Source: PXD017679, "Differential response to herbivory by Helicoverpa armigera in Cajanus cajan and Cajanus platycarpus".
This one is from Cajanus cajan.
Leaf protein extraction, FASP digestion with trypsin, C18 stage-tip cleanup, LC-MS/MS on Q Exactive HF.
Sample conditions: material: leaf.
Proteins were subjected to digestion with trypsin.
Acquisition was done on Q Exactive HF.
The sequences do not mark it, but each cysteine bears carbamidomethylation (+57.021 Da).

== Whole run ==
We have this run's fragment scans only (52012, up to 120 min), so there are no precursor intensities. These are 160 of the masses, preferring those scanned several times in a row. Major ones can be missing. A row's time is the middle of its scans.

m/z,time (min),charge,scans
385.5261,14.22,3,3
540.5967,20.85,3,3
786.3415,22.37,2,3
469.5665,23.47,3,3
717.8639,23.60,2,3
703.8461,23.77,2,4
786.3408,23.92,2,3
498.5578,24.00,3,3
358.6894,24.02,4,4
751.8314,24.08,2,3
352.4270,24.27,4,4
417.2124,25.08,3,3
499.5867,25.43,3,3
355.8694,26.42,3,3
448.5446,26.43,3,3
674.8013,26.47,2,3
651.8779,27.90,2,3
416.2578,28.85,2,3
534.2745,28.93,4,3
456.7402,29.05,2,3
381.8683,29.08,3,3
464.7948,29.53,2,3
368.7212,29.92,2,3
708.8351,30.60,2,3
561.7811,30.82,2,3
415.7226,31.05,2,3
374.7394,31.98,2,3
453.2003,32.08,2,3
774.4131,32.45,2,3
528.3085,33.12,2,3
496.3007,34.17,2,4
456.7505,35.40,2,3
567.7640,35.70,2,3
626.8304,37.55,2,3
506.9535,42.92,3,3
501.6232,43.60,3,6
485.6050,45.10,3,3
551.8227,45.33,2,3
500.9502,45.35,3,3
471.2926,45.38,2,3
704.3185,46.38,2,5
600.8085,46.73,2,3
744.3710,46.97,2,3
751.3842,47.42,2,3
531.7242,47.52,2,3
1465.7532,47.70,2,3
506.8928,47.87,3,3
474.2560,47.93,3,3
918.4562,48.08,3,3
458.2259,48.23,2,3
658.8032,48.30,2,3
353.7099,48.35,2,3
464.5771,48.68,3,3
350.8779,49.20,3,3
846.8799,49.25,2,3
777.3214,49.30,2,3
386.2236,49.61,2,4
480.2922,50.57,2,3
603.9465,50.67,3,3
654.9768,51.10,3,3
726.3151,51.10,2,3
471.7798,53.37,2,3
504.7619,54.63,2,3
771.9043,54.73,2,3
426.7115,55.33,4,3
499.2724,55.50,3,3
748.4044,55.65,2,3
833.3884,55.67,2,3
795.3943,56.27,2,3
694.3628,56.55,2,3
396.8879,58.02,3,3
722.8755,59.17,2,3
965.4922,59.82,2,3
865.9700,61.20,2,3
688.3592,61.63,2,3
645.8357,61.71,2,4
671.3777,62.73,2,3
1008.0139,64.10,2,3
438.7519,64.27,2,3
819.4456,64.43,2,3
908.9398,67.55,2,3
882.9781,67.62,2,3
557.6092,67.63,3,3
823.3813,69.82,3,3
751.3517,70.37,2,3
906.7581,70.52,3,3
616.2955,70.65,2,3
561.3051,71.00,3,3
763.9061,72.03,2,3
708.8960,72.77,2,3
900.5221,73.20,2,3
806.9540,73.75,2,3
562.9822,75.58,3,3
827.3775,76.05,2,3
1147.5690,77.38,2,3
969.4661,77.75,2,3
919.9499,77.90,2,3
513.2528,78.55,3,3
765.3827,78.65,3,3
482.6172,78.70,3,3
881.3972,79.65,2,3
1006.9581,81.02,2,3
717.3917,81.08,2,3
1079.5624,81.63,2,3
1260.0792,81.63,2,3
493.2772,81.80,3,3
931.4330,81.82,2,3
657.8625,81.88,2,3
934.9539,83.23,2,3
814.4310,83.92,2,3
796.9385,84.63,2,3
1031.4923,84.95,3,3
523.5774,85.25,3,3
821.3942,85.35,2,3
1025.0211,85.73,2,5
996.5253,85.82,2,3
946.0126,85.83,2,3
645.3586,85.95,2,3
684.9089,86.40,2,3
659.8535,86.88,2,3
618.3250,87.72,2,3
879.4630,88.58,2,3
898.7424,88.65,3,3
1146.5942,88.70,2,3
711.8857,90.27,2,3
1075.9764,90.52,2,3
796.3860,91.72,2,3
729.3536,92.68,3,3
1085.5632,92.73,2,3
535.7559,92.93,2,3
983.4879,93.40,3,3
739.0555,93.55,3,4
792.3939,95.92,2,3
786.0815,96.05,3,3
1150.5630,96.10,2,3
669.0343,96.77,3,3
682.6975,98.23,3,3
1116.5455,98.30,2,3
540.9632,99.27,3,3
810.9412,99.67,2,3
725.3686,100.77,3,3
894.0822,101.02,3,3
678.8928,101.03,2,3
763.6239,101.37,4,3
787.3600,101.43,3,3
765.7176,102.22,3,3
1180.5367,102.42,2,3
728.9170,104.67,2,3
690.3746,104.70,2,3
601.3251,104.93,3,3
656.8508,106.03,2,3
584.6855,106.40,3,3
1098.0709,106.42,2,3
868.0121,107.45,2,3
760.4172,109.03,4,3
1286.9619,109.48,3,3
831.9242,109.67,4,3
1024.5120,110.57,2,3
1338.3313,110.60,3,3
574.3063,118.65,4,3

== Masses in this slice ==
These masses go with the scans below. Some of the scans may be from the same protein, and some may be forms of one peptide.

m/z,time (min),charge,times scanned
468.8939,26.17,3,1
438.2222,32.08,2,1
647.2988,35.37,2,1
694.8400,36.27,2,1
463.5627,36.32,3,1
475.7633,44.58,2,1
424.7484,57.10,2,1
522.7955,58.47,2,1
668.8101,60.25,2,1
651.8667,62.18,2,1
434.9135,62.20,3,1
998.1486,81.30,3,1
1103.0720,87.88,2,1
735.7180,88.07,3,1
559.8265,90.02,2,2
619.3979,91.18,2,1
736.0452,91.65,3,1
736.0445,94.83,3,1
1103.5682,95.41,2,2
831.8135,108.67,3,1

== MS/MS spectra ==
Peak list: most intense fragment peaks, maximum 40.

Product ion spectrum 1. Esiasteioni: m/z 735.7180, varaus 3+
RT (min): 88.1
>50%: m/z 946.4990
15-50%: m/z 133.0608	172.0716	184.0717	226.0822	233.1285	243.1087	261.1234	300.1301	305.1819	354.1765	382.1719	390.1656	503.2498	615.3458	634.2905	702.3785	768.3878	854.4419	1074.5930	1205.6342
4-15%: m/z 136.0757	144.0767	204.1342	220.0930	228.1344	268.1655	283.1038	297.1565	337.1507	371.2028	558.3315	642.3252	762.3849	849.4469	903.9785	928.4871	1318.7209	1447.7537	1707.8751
First choice: NGAGVVPYELMKPFSGPGVTGK
Estimated confidence: very high, 99%
Alternative assignments: nothing close
Source protein: Lipoxygenase (KK1_043046, A0A151R074)
Annotation: 204.1342: y2 | 305.1819: y3 | 615.3458: y7 | 702.3785: y8 | 849.4469: y9 | 946.4990: y10 | 1074.5930: y11 | 1205.6342: y12 | 1318.7209: y13 | 1447.7537: y14 | 1707.8751: y16 | 854.4419: y16 2+ | 903.9785: y17 2+ | 172.0716: b2 | 243.1087: b3 | 300.1301: b4 | 928.4871: y10-H2O | 226.0822: b3-NH3 | 283.1038: b4-NH3 | 382.1719: b5-NH3 | 144.0767: a2 | 228.1344: int AGV | 233.1285: int PY-CO | 261.1234: int PY | 390.1656: int PYE | 503.2498: int PYEL | 634.2905: int PYELM | 762.3849: int PYELMK | 136.0757: imm. Y

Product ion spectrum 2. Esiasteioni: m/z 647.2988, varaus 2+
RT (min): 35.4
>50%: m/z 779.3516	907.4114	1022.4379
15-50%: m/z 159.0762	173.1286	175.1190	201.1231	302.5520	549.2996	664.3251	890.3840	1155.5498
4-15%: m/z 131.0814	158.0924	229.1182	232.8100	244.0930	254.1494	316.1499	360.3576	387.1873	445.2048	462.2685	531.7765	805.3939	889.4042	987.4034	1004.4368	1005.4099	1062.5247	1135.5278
First choice: ASLDQDDSSLSR
Estimated confidence: very high, 99%
Alternative assignments: nothing close
Source protein: ER membrane protein complex subunit 4 (KK1_004963, A0A151TZC7)
Annotation: 175.1190: y1 | 462.2685: y4 | 549.2996: y5 | 664.3251: y6 | 779.3516: y7 | 907.4114: y8 | 1022.4379: y9 | 1135.5278: y10 | 159.0762: b2 | 387.1873: b4 | 158.0924: y1-NH3 | 889.4042: y8-H2O | 890.3840: y8-NH3 | 445.2048: y8-H2O 2+ | 1004.4368: y9-H2O | 1005.4099: y9-NH3 | 254.1494: b3-H2O | 131.0814: a2 | 173.1286: int SL-CO | 201.1231: int SL | 229.1182: int LD | 244.0930: int DQ | 316.1499: int SLD

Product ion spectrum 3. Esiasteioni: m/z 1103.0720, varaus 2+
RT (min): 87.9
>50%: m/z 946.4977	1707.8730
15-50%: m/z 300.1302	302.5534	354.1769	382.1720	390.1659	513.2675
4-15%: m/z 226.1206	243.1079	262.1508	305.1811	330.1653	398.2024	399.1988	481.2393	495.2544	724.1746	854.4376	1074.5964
The same neutral mass as scan 1, at another charge and at about the same time. The peaks in common include that scan's b3, b4, y3, y10, y11, y16 and y16 2+.
First choice: NGAGVVPYELMKPFSGPGVTGK
Estimated confidence: high, 90%
Alternative assignments: nothing close
Source protein: Lipoxygenase (KK1_043046, A0A151R074)
Annotation: 305.1811: y3 | 946.4977: y10 | 1074.5964: y11 | 1707.8730: y16 | 854.4376: y16 2+ | 243.1079: b3 | 300.1302: b4 | 399.1988: b5 | 382.1720: b5-NH3 | 481.2393: b6-NH3 | 390.1659: int PYE

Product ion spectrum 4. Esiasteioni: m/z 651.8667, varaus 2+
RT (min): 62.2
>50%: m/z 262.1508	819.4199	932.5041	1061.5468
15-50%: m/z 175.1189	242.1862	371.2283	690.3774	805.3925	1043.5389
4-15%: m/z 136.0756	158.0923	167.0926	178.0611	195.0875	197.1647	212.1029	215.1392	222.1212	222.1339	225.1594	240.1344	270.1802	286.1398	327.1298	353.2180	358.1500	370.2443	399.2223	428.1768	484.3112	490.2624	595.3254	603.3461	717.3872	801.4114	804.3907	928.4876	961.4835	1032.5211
First choice: LKEIESIIDSR
Estimated confidence: very high, 99%
Alternative assignments: nothing close
Source protein: Lipoxygenase (KK1_043046, A0A151R074)
Annotation: 175.1189: y1 | 262.1508: y2 | 490.2624: y4 | 603.3461: y5 | 690.3774: y6 | 819.4199: y7 | 932.5041: y8 | 1061.5468: y9 | 595.3254: y10 2+ | 242.1862: b2 | 371.2283: b3 | 484.3112: b4 | 158.0923: y1-NH3 | 801.4114: y7-H2O | 1043.5389: y9-H2O | 225.1594: b2-NH3 | 353.2180: b3-H2O

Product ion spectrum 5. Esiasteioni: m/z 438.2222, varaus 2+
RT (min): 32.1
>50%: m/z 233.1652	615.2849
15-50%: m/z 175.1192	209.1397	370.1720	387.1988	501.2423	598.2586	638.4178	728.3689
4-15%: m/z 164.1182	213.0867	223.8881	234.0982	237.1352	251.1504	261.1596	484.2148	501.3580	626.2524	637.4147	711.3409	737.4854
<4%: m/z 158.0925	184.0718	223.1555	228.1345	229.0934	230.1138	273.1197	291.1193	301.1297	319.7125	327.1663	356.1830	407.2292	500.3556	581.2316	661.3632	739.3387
First choice: FLNNPDR
Estimated confidence: very high, 99%
Alternative assignments: nothing close
Source protein: Lipoxygenase (KK1_043046, A0A151R074)
Annotation: 175.1192: y1 | 387.1988: y3 | 501.2423: y4 | 615.2849: y5 | 728.3689: y6 | 261.1596: b2 | 158.0925: y1-NH3 | 273.1197: y2-NH3 | 370.1720: y3-NH3 | 484.2148: y4-NH3 | 598.2586: y5-NH3 | 711.3409: y6-NH3 | 233.1652: a2 | 213.0867: int PD | 228.1345: int LN | 229.0934: int NN

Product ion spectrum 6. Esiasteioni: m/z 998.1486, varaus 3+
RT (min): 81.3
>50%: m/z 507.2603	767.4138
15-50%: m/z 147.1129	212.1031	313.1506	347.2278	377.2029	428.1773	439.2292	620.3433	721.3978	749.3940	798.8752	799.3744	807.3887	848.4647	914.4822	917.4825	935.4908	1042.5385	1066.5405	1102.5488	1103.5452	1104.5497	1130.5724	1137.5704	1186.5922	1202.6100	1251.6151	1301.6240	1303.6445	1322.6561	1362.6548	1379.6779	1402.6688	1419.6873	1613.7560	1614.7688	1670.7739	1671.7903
First choice: no reliable match

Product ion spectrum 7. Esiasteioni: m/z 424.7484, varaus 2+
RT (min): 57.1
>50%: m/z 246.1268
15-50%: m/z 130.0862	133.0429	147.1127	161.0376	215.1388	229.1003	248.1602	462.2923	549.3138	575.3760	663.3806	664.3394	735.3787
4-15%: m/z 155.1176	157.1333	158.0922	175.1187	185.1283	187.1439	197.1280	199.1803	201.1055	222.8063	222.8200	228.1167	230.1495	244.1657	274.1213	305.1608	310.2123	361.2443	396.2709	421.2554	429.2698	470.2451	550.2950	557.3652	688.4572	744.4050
First choice: CILTLTK
Estimated confidence: very high, 99%
Alternative assignments: nothing close
Source protein: Extended synaptotagmin-3 (KK1_003578, A0A151SRE3)
Annotation: 147.1127: y1 | 248.1602: y2 | 361.2443: y3 | 462.2923: y4 | 575.3760: y5 | 688.4572: y6 | 274.1213: b2 | 130.0862: y1-NH3 | 230.1495: y2-H2O | 557.3652: y5-H2O | 470.2451: b4-H2O | 133.0429: a1 | 246.1268: a2 | 187.1439: int LT-CO | 197.1280: int LT-H2O | 215.1388: int LT | 429.2698: int LTLT

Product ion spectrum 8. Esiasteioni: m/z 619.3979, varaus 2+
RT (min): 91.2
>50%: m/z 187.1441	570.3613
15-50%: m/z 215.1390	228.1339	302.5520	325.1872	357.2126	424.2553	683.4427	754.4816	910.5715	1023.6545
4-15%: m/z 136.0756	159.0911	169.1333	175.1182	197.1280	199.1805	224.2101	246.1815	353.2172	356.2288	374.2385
First choice: TLLGVALPVQVK
Estimated confidence: very high, 99%
Alternative assignments: nothing close
Source protein: Extended synaptotagmin-3 (KK1_003578, A0A151SRE3)
Annotation: 246.1815: y2 | 374.2385: y3 | 570.3613: y5 | 683.4427: y6 | 754.4816: y7 | 910.5715: y9 | 1023.6545: y10 | 215.1390: b2 | 356.2288: y3-H2O | 357.2126: y3-NH3 | 197.1280: b2-H2O | 187.1441: a2 | 228.1339: int VQ | 325.1872: int PVQ | 424.2553: int PVQV

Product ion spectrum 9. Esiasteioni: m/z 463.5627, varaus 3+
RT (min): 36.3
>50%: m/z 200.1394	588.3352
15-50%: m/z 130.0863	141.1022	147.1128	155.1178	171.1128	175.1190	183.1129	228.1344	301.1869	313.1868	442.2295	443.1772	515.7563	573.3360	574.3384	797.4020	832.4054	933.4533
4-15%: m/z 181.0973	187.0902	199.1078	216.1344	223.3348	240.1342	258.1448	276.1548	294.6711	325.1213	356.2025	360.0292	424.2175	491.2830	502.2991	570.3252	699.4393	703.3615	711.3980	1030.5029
First choice: NIMPTEDPSKEK
Estimated confidence: very high, 99%
Alternative assignments: nothing close
Source protein: Lipoxygenase (KK1_043046, A0A151R074)
Annotation: 147.1128: y1 | 276.1548: y2 | 491.2830: y4 | 588.3352: y5 | 294.6711: y5 2+ | 703.3615: y6 | 832.4054: y7 | 933.4533: y8 | 1030.5029: y9 | 515.7563: y9 2+ | 228.1344: b2 | 130.0863: y1-NH3 | 258.1448: y2-H2O | 570.3252: y5-H2O | 200.1394: a2 | 171.1128: int PT-CO | 181.0973: int PT-H2O | 199.1078: int PT | 216.1344: int SK | 313.1868: int PSK | 442.2295: int PSKE | 443.1772: int PTED

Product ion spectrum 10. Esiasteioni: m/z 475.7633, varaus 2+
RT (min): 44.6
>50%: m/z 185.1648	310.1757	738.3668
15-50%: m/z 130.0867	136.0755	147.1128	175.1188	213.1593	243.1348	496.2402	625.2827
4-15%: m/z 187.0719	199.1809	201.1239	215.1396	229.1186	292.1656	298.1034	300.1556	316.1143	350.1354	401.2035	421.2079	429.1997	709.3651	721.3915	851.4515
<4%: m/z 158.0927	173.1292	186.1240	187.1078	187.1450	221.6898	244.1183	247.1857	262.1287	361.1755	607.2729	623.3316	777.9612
First choice: VILEGEYK
Estimated confidence: very high, 99%
Alternative assignments: nothing close
Source protein: Extended synaptotagmin-3 (KK1_003578, A0A151SRE3)
Annotation: 147.1128: y1 | 310.1757: y2 | 496.2402: y4 | 625.2827: y5 | 738.3668: y6 | 851.4515: y7 | 213.1593: b2 | 130.0867: y1-NH3 | 292.1656: y2-H2O | 421.2079: y3-H2O | 607.2729: y5-H2O | 361.1755: y6-NH3 2+ | 185.1648: a2 | 187.0719: int EG | 215.1396: int LE-CO | 243.1348: int LE | 298.1034: int EGE-H2O | 300.1556: int LEG | 316.1143: int EGE | 350.1354: int GEY | 429.1997: int LEGE | 136.0755: imm. Y

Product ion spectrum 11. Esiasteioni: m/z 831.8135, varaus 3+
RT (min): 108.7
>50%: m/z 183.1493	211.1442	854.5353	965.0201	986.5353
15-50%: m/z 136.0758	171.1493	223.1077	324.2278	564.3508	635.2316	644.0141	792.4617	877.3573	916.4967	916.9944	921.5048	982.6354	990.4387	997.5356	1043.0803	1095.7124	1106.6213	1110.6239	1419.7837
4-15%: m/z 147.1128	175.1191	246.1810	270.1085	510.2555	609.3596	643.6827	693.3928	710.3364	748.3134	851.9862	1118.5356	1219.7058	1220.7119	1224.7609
First choice: VVPILPGDYSDLELKPVGILEVK
Estimated confidence: high, 90%
Alternative assignments: nothing close
Source protein: Extended synaptotagmin-3 (KK1_003578, A0A151SRE3)
Annotation: 147.1128: y1 | 246.1810: y2 | 854.5353: y8 | 982.6354: y9 | 1095.7124: y10 | 1224.7609: y11 | 851.9862: y15 2+ | 986.5353: y18 2+ | 1043.0803: y19 2+ | 171.1493: a2 | 270.1085: int PGD | 324.2278: int PIL | 609.3596: int PVGILE | 635.2316: int PGDYSD | 136.0758: imm. Y

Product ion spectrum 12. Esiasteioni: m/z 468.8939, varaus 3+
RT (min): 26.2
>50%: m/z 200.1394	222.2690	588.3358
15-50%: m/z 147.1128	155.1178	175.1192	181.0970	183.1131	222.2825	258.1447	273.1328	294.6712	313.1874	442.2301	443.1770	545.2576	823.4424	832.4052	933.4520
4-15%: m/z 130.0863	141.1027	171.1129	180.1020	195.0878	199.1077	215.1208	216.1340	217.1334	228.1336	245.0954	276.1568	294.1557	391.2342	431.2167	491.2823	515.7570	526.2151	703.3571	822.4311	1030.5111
Relative to scan 9, this peptide measures about 15.99 Da heavier. Shared peaks include scan 9's y4, y5, y5 2+, y6, y7, y8, y9 and y9 2+.
First choice: NIM[+15.9949]PTEDPSKEK
Estimated confidence: very high, 99%
Alternative assignments: nothing close
Source protein: Lipoxygenase (KK1_043046, A0A151R074)
Annotation: 147.1128: y1 | 276.1568: y2 | 491.2823: y4 | 588.3358: y5 | 294.6712: y5 2+ | 703.3571: y6 | 832.4052: y7 | 933.4520: y8 | 1030.5111: y9 | 515.7570: y9 2+ | 228.1336: b2 | 130.0863: y1-NH3 | 258.1447: y2-H2O | 200.1394: a2 | 171.1129: int PT-CO | 181.0970: int PT-H2O | 199.1077: int PT | 216.1340: int SK | 245.0954: int M[+15.9949]P | 313.1874: int PSK | 442.2301: int PSKE | 443.1770: int PTED
Likely also present: HGVHNPFK [z=2] - 195.0878: b2 | 294.1557: b3 | 391.2342: y3 | 431.2167: b4 | 545.2576: b5

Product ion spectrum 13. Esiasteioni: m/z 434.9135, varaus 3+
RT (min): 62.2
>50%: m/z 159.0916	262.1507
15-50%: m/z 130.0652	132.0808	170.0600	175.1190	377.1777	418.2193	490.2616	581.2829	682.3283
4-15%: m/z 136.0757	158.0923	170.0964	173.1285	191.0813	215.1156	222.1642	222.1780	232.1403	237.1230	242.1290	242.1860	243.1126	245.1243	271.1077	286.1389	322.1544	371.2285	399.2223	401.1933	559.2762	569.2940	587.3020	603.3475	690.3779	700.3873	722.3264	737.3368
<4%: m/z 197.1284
The same neutral mass as scan 4, at another charge and at about the same time. Shared peaks include that scan's b2, b3, y1, y2, y4, y5 and y6.
First choice: LKEIESIIDSR
Estimated confidence: very high, 99%
Alternative assignments: nothing close
Source protein: Lipoxygenase (KK1_043046, A0A151R074)
Annotation: 175.1190: y1 | 262.1507: y2 | 377.1777: y3 | 490.2616: y4 | 603.3475: y5 | 690.3779: y6 | 242.1860: b2 | 371.2285: b3 | 700.3873: b6 | 158.0923: y1-NH3 | 245.1243: y2-NH3 | 237.1230: y4-NH3 2+

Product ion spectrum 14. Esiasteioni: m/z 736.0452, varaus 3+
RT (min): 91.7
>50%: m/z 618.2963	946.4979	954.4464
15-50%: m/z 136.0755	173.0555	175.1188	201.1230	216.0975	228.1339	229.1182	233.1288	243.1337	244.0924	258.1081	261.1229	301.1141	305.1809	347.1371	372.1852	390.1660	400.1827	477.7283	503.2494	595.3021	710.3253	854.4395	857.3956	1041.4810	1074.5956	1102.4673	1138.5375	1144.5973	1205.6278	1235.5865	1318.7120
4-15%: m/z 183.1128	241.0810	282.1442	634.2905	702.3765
Against scan 1, the neutral mass is about 0.98 Da heavier. Recurring here: scan 1's y3, y8, y10, y11, y12, y13 and y16 2+. Shifted by that mass: that scan's b2 to 173.0555, b3 to 244.0924, b4 to 301.1141.
First choice: N[+0.9840]GAGVVPYELMKPFSGPGVTGK
Estimated confidence: high, 95%
Alternative assignments: nothing close
Source protein: Lipoxygenase (KK1_043046, A0A151R074)
Annotation: 305.1809: y3 | 702.3765: y8 | 946.4979: y10 | 1074.5956: y11 | 1205.6278: y12 | 1318.7120: y13 | 854.4395: y16 2+ | 173.0555: b2 | 244.0924: b3 | 301.1141: b4 | 400.1827: b5 | 216.0975: a3 | 372.1852: a5 | 228.1339: int AGV | 390.1660: int PYE | 503.2494: int PYEL | 634.2905: int PYELM | 136.0755: imm. Y

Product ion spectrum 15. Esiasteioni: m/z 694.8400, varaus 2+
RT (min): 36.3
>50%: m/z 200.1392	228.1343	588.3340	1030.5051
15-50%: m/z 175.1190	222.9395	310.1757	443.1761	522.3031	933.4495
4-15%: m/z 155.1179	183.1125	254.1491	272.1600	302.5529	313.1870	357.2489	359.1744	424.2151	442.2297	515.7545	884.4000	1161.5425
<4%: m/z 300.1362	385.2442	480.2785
The same neutral mass as scan 9, in a different charge state and at about the same time. Shared peaks include that scan's b2, y5, y8, y9 and y9 2+.
First choice: NIMPTEDPSKEK
Estimated confidence: high, 90%
Alternative assignments: nothing close
Source protein: Lipoxygenase (KK1_043046, A0A151R074)
Annotation: 588.3340: y5 | 933.4495: y8 | 1030.5051: y9 | 515.7545: y9 2+ | 1161.5425: y10 | 228.1343: b2 | 359.1744: b3 | 200.1392: a2 | 313.1870: int PSK | 442.2297: int PSKE | 443.1761: int PTED

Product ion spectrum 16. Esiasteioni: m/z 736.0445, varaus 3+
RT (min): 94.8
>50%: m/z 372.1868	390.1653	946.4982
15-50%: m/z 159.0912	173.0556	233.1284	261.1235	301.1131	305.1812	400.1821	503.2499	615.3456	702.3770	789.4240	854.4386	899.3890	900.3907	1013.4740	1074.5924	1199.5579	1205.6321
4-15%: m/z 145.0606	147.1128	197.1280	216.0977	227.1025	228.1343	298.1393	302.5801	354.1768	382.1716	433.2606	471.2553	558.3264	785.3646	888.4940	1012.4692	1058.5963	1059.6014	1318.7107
The same precursor as scan 14, but 3 min later. Recurring here: scan 14's b5, y3, y8, y10, y11, y12, y13 and y16 2+.
First choice: N[+0.9840]GAGVVPYELMKPFSGPGVTGK
Estimated confidence: high, 95%
Alternative assignments: nothing close
Source protein: Lipoxygenase (KK1_043046, A0A151R074)
Annotation: 147.1128: y1 | 305.1812: y3 | 558.3264: y6 | 615.3456: y7 | 702.3770: y8 | 946.4982: y10 | 1074.5924: y11 | 1205.6321: y12 | 1318.7107: y13 | 854.4386: y16 2+ | 173.0556: b2 | 301.1131: b4 | 400.1821: b5 | 382.1716: b5-H2O | 145.0606: a2 | 216.0977: a3 | 372.1868: a5 | 197.1280: int VP | 228.1343: int AGV | 233.1284: int PY-CO | 261.1235: int PY | 390.1653: int PYE | 503.2499: int PYEL

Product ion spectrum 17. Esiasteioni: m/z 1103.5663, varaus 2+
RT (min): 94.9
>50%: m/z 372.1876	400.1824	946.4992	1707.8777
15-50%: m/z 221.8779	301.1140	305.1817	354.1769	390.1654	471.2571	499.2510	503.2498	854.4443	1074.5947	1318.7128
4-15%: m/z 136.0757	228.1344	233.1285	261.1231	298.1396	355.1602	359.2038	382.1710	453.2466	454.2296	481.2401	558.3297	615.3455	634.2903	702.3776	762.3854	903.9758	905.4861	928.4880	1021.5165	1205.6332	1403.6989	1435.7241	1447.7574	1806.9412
The same neutral mass as scan 14, in a different charge state, but 3 min later. Shared peaks include scan 14's b5, y3, y8, y10, y11, y12, y13 and y16 2+.
First choice: N[+0.9840]GAGVVPYELMKPFSGPGVTGK
Estimated confidence: high, 95%
Alternative assignments: nothing close
Source protein: Lipoxygenase (KK1_043046, A0A151R074)
Annotation: 305.1817: y3 | 558.3297: y6 | 615.3455: y7 | 702.3776: y8 | 946.4992: y10 | 1074.5947: y11 | 1205.6332: y12 | 1318.7128: y13 | 1447.7574: y14 | 1707.8777: y16 | 854.4443: y16 2+ | 1806.9412: y17 | 903.9758: y17 2+ | 301.1140: b4 | 400.1824: b5 | 499.2510: b6 | 928.4880: y10-H2O | 382.1710: b5-H2O | 481.2401: b6-H2O | 372.1876: a5 | 471.2571: a6 | 228.1344: int AGV | 233.1285: int PY-CO | 261.1231: int PY | 390.1654: int PYE | 503.2498: int PYEL | 634.2903: int PYELM | 762.3854: int PYELMK | 136.0757: imm. Y

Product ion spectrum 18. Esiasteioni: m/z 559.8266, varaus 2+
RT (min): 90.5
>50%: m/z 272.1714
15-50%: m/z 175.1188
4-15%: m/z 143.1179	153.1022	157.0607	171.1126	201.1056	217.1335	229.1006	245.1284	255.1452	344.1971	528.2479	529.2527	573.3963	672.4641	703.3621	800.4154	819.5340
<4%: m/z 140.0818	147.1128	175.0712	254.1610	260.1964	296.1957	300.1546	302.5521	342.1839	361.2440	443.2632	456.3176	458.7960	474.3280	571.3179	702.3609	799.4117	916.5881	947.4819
First choice: SDPFVVLTLK
Estimated confidence: very high, 99%
Alternative assignments: nothing close
Source protein: Extended synaptotagmin-3 (KK1_003578, A0A151SRE3)
Annotation: 147.1128: y1 | 260.1964: y2 | 361.2440: y3 | 474.3280: y4 | 573.3963: y5 | 672.4641: y6 | 819.5340: y7 | 916.5881: y8 | 458.7960: y8 2+ | 456.3176: y4-H2O | 528.2479: b5-H2O | 175.0712: a2

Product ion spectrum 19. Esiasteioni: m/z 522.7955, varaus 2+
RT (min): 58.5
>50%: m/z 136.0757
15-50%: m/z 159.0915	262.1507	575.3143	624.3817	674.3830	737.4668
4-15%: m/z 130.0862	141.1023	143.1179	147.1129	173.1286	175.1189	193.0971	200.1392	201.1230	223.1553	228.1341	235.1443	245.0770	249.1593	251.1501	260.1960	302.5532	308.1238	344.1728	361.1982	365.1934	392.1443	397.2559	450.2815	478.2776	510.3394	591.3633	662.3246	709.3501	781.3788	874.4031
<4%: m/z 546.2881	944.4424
First choice: SGYLNLHLK
Estimated confidence: very high, 99%
Alternative assignments: nothing close
Source protein: Extended synaptotagmin-3 (KK1_003578, A0A151SRE3)
Annotation: 147.1129: y1 | 260.1960: y2 | 397.2559: y3 | 510.3394: y4 | 624.3817: y5 | 737.4668: y6 | 308.1238: b3 | 130.0862: y1-NH3 | 200.1392: int LN-CO | 223.1553: int LH-CO | 228.1341: int LN | 251.1501: int LH | 365.1934: int NLH | 478.2776: int LNLH | 136.0757: imm. Y

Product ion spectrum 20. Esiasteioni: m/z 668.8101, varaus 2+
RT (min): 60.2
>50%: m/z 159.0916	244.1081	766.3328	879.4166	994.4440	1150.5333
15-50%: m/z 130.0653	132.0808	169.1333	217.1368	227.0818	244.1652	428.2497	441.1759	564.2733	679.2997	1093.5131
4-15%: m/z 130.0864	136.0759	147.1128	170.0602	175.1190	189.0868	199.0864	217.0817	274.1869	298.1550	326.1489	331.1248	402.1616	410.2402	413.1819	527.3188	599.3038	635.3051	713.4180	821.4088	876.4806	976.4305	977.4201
First choice: WGVDLSDNSTSR
Estimated confidence: very high, 99%
Alternative assignments: nothing close
Source protein: ER membrane protein complex subunit 4 (KK1_004963, A0A151TZC7)
Annotation: 175.1190: y1 | 564.2733: y5 | 679.2997: y6 | 766.3328: y7 | 879.4166: y8 | 994.4440: y9 | 1093.5131: y10 | 1150.5333: y11 | 244.1081: b2 | 976.4305: y9-H2O | 977.4201: y9-NH3 | 189.0868: int ST | 159.0916: imm. W

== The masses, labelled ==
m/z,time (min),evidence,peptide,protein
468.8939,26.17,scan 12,NIM[+15.9949]PTEDPSKEK,Lipoxygenase (A0A151R074)
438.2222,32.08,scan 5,FLNNPDR,Lipoxygenase (A0A151R074)
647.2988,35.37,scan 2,ASLDQDDSSLSR,ER membrane protein complex subunit 4 (A0A151TZC7)
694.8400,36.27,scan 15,NIMPTEDPSKEK,Lipoxygenase (A0A151R074)
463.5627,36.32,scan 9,NIMPTEDPSKEK,Lipoxygenase (A0A151R074)
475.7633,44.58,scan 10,VILEGEYK,Extended synaptotagmin-3 (A0A151SRE3)
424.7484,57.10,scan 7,CILTLTK,Extended synaptotagmin-3 (A0A151SRE3)
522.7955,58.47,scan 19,SGYLNLHLK,Extended synaptotagmin-3 (A0A151SRE3)
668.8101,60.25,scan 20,WGVDLSDNSTSR,ER membrane protein complex subunit 4 (A0A151TZC7)
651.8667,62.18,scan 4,LKEIESIIDSR,Lipoxygenase (A0A151R074)
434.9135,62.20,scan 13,LKEIESIIDSR,Lipoxygenase (A0A151R074)
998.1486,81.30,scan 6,unlabelled,-
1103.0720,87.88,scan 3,NGAGVVPYELMKPFSGPGVTGK,Lipoxygenase (A0A151R074)
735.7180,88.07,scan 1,NGAGVVPYELMKPFSGPGVTGK,Lipoxygenase (A0A151R074)
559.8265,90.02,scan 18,SDPFVVLTLK,Extended synaptotagmin-3 (A0A151SRE3)
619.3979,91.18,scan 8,TLLGVALPVQVK,Extended synaptotagmin-3 (A0A151SRE3)
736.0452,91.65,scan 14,N[+0.9840]GAGVVPYELMKPFSGPGVTGK,Lipoxygenase (A0A151R074)
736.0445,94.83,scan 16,N[+0.9840]GAGVVPYELMKPFSGPGVTGK,Lipoxygenase (A0A151R074)
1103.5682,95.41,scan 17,N[+0.9840]GAGVVPYELMKPFSGPGVTGK,Lipoxygenase (A0A151R074)
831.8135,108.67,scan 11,VVPILPGDYSDLELKPVGILEVK,Extended synaptotagmin-3 (A0A151SRE3)

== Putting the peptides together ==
- Scans 1, 3, 4, 5, 9, 12, 13, 14, 15, 16 and 17: 4 peptides of Lipoxygenase (KK1_043046, A0A151R074). These scans cover residues 778-789, 793-799, 856-866 and 876-897 of its 905 residues.
- Scans 2 and 20: 2 peptides of ER membrane protein complex subunit 4 (KK1_004963, A0A151TZC7). These scans cover residues 15-26 and 37-48 of its 178 residues.
- Scans 7, 8, 10, 11, 18 and 19: 6 peptides of Extended synaptotagmin-3 (KK1_003578, A0A151SRE3). These scans cover residues 142-153, 228-250, 445-454, 507-521 and 531-539 of its 549 residues.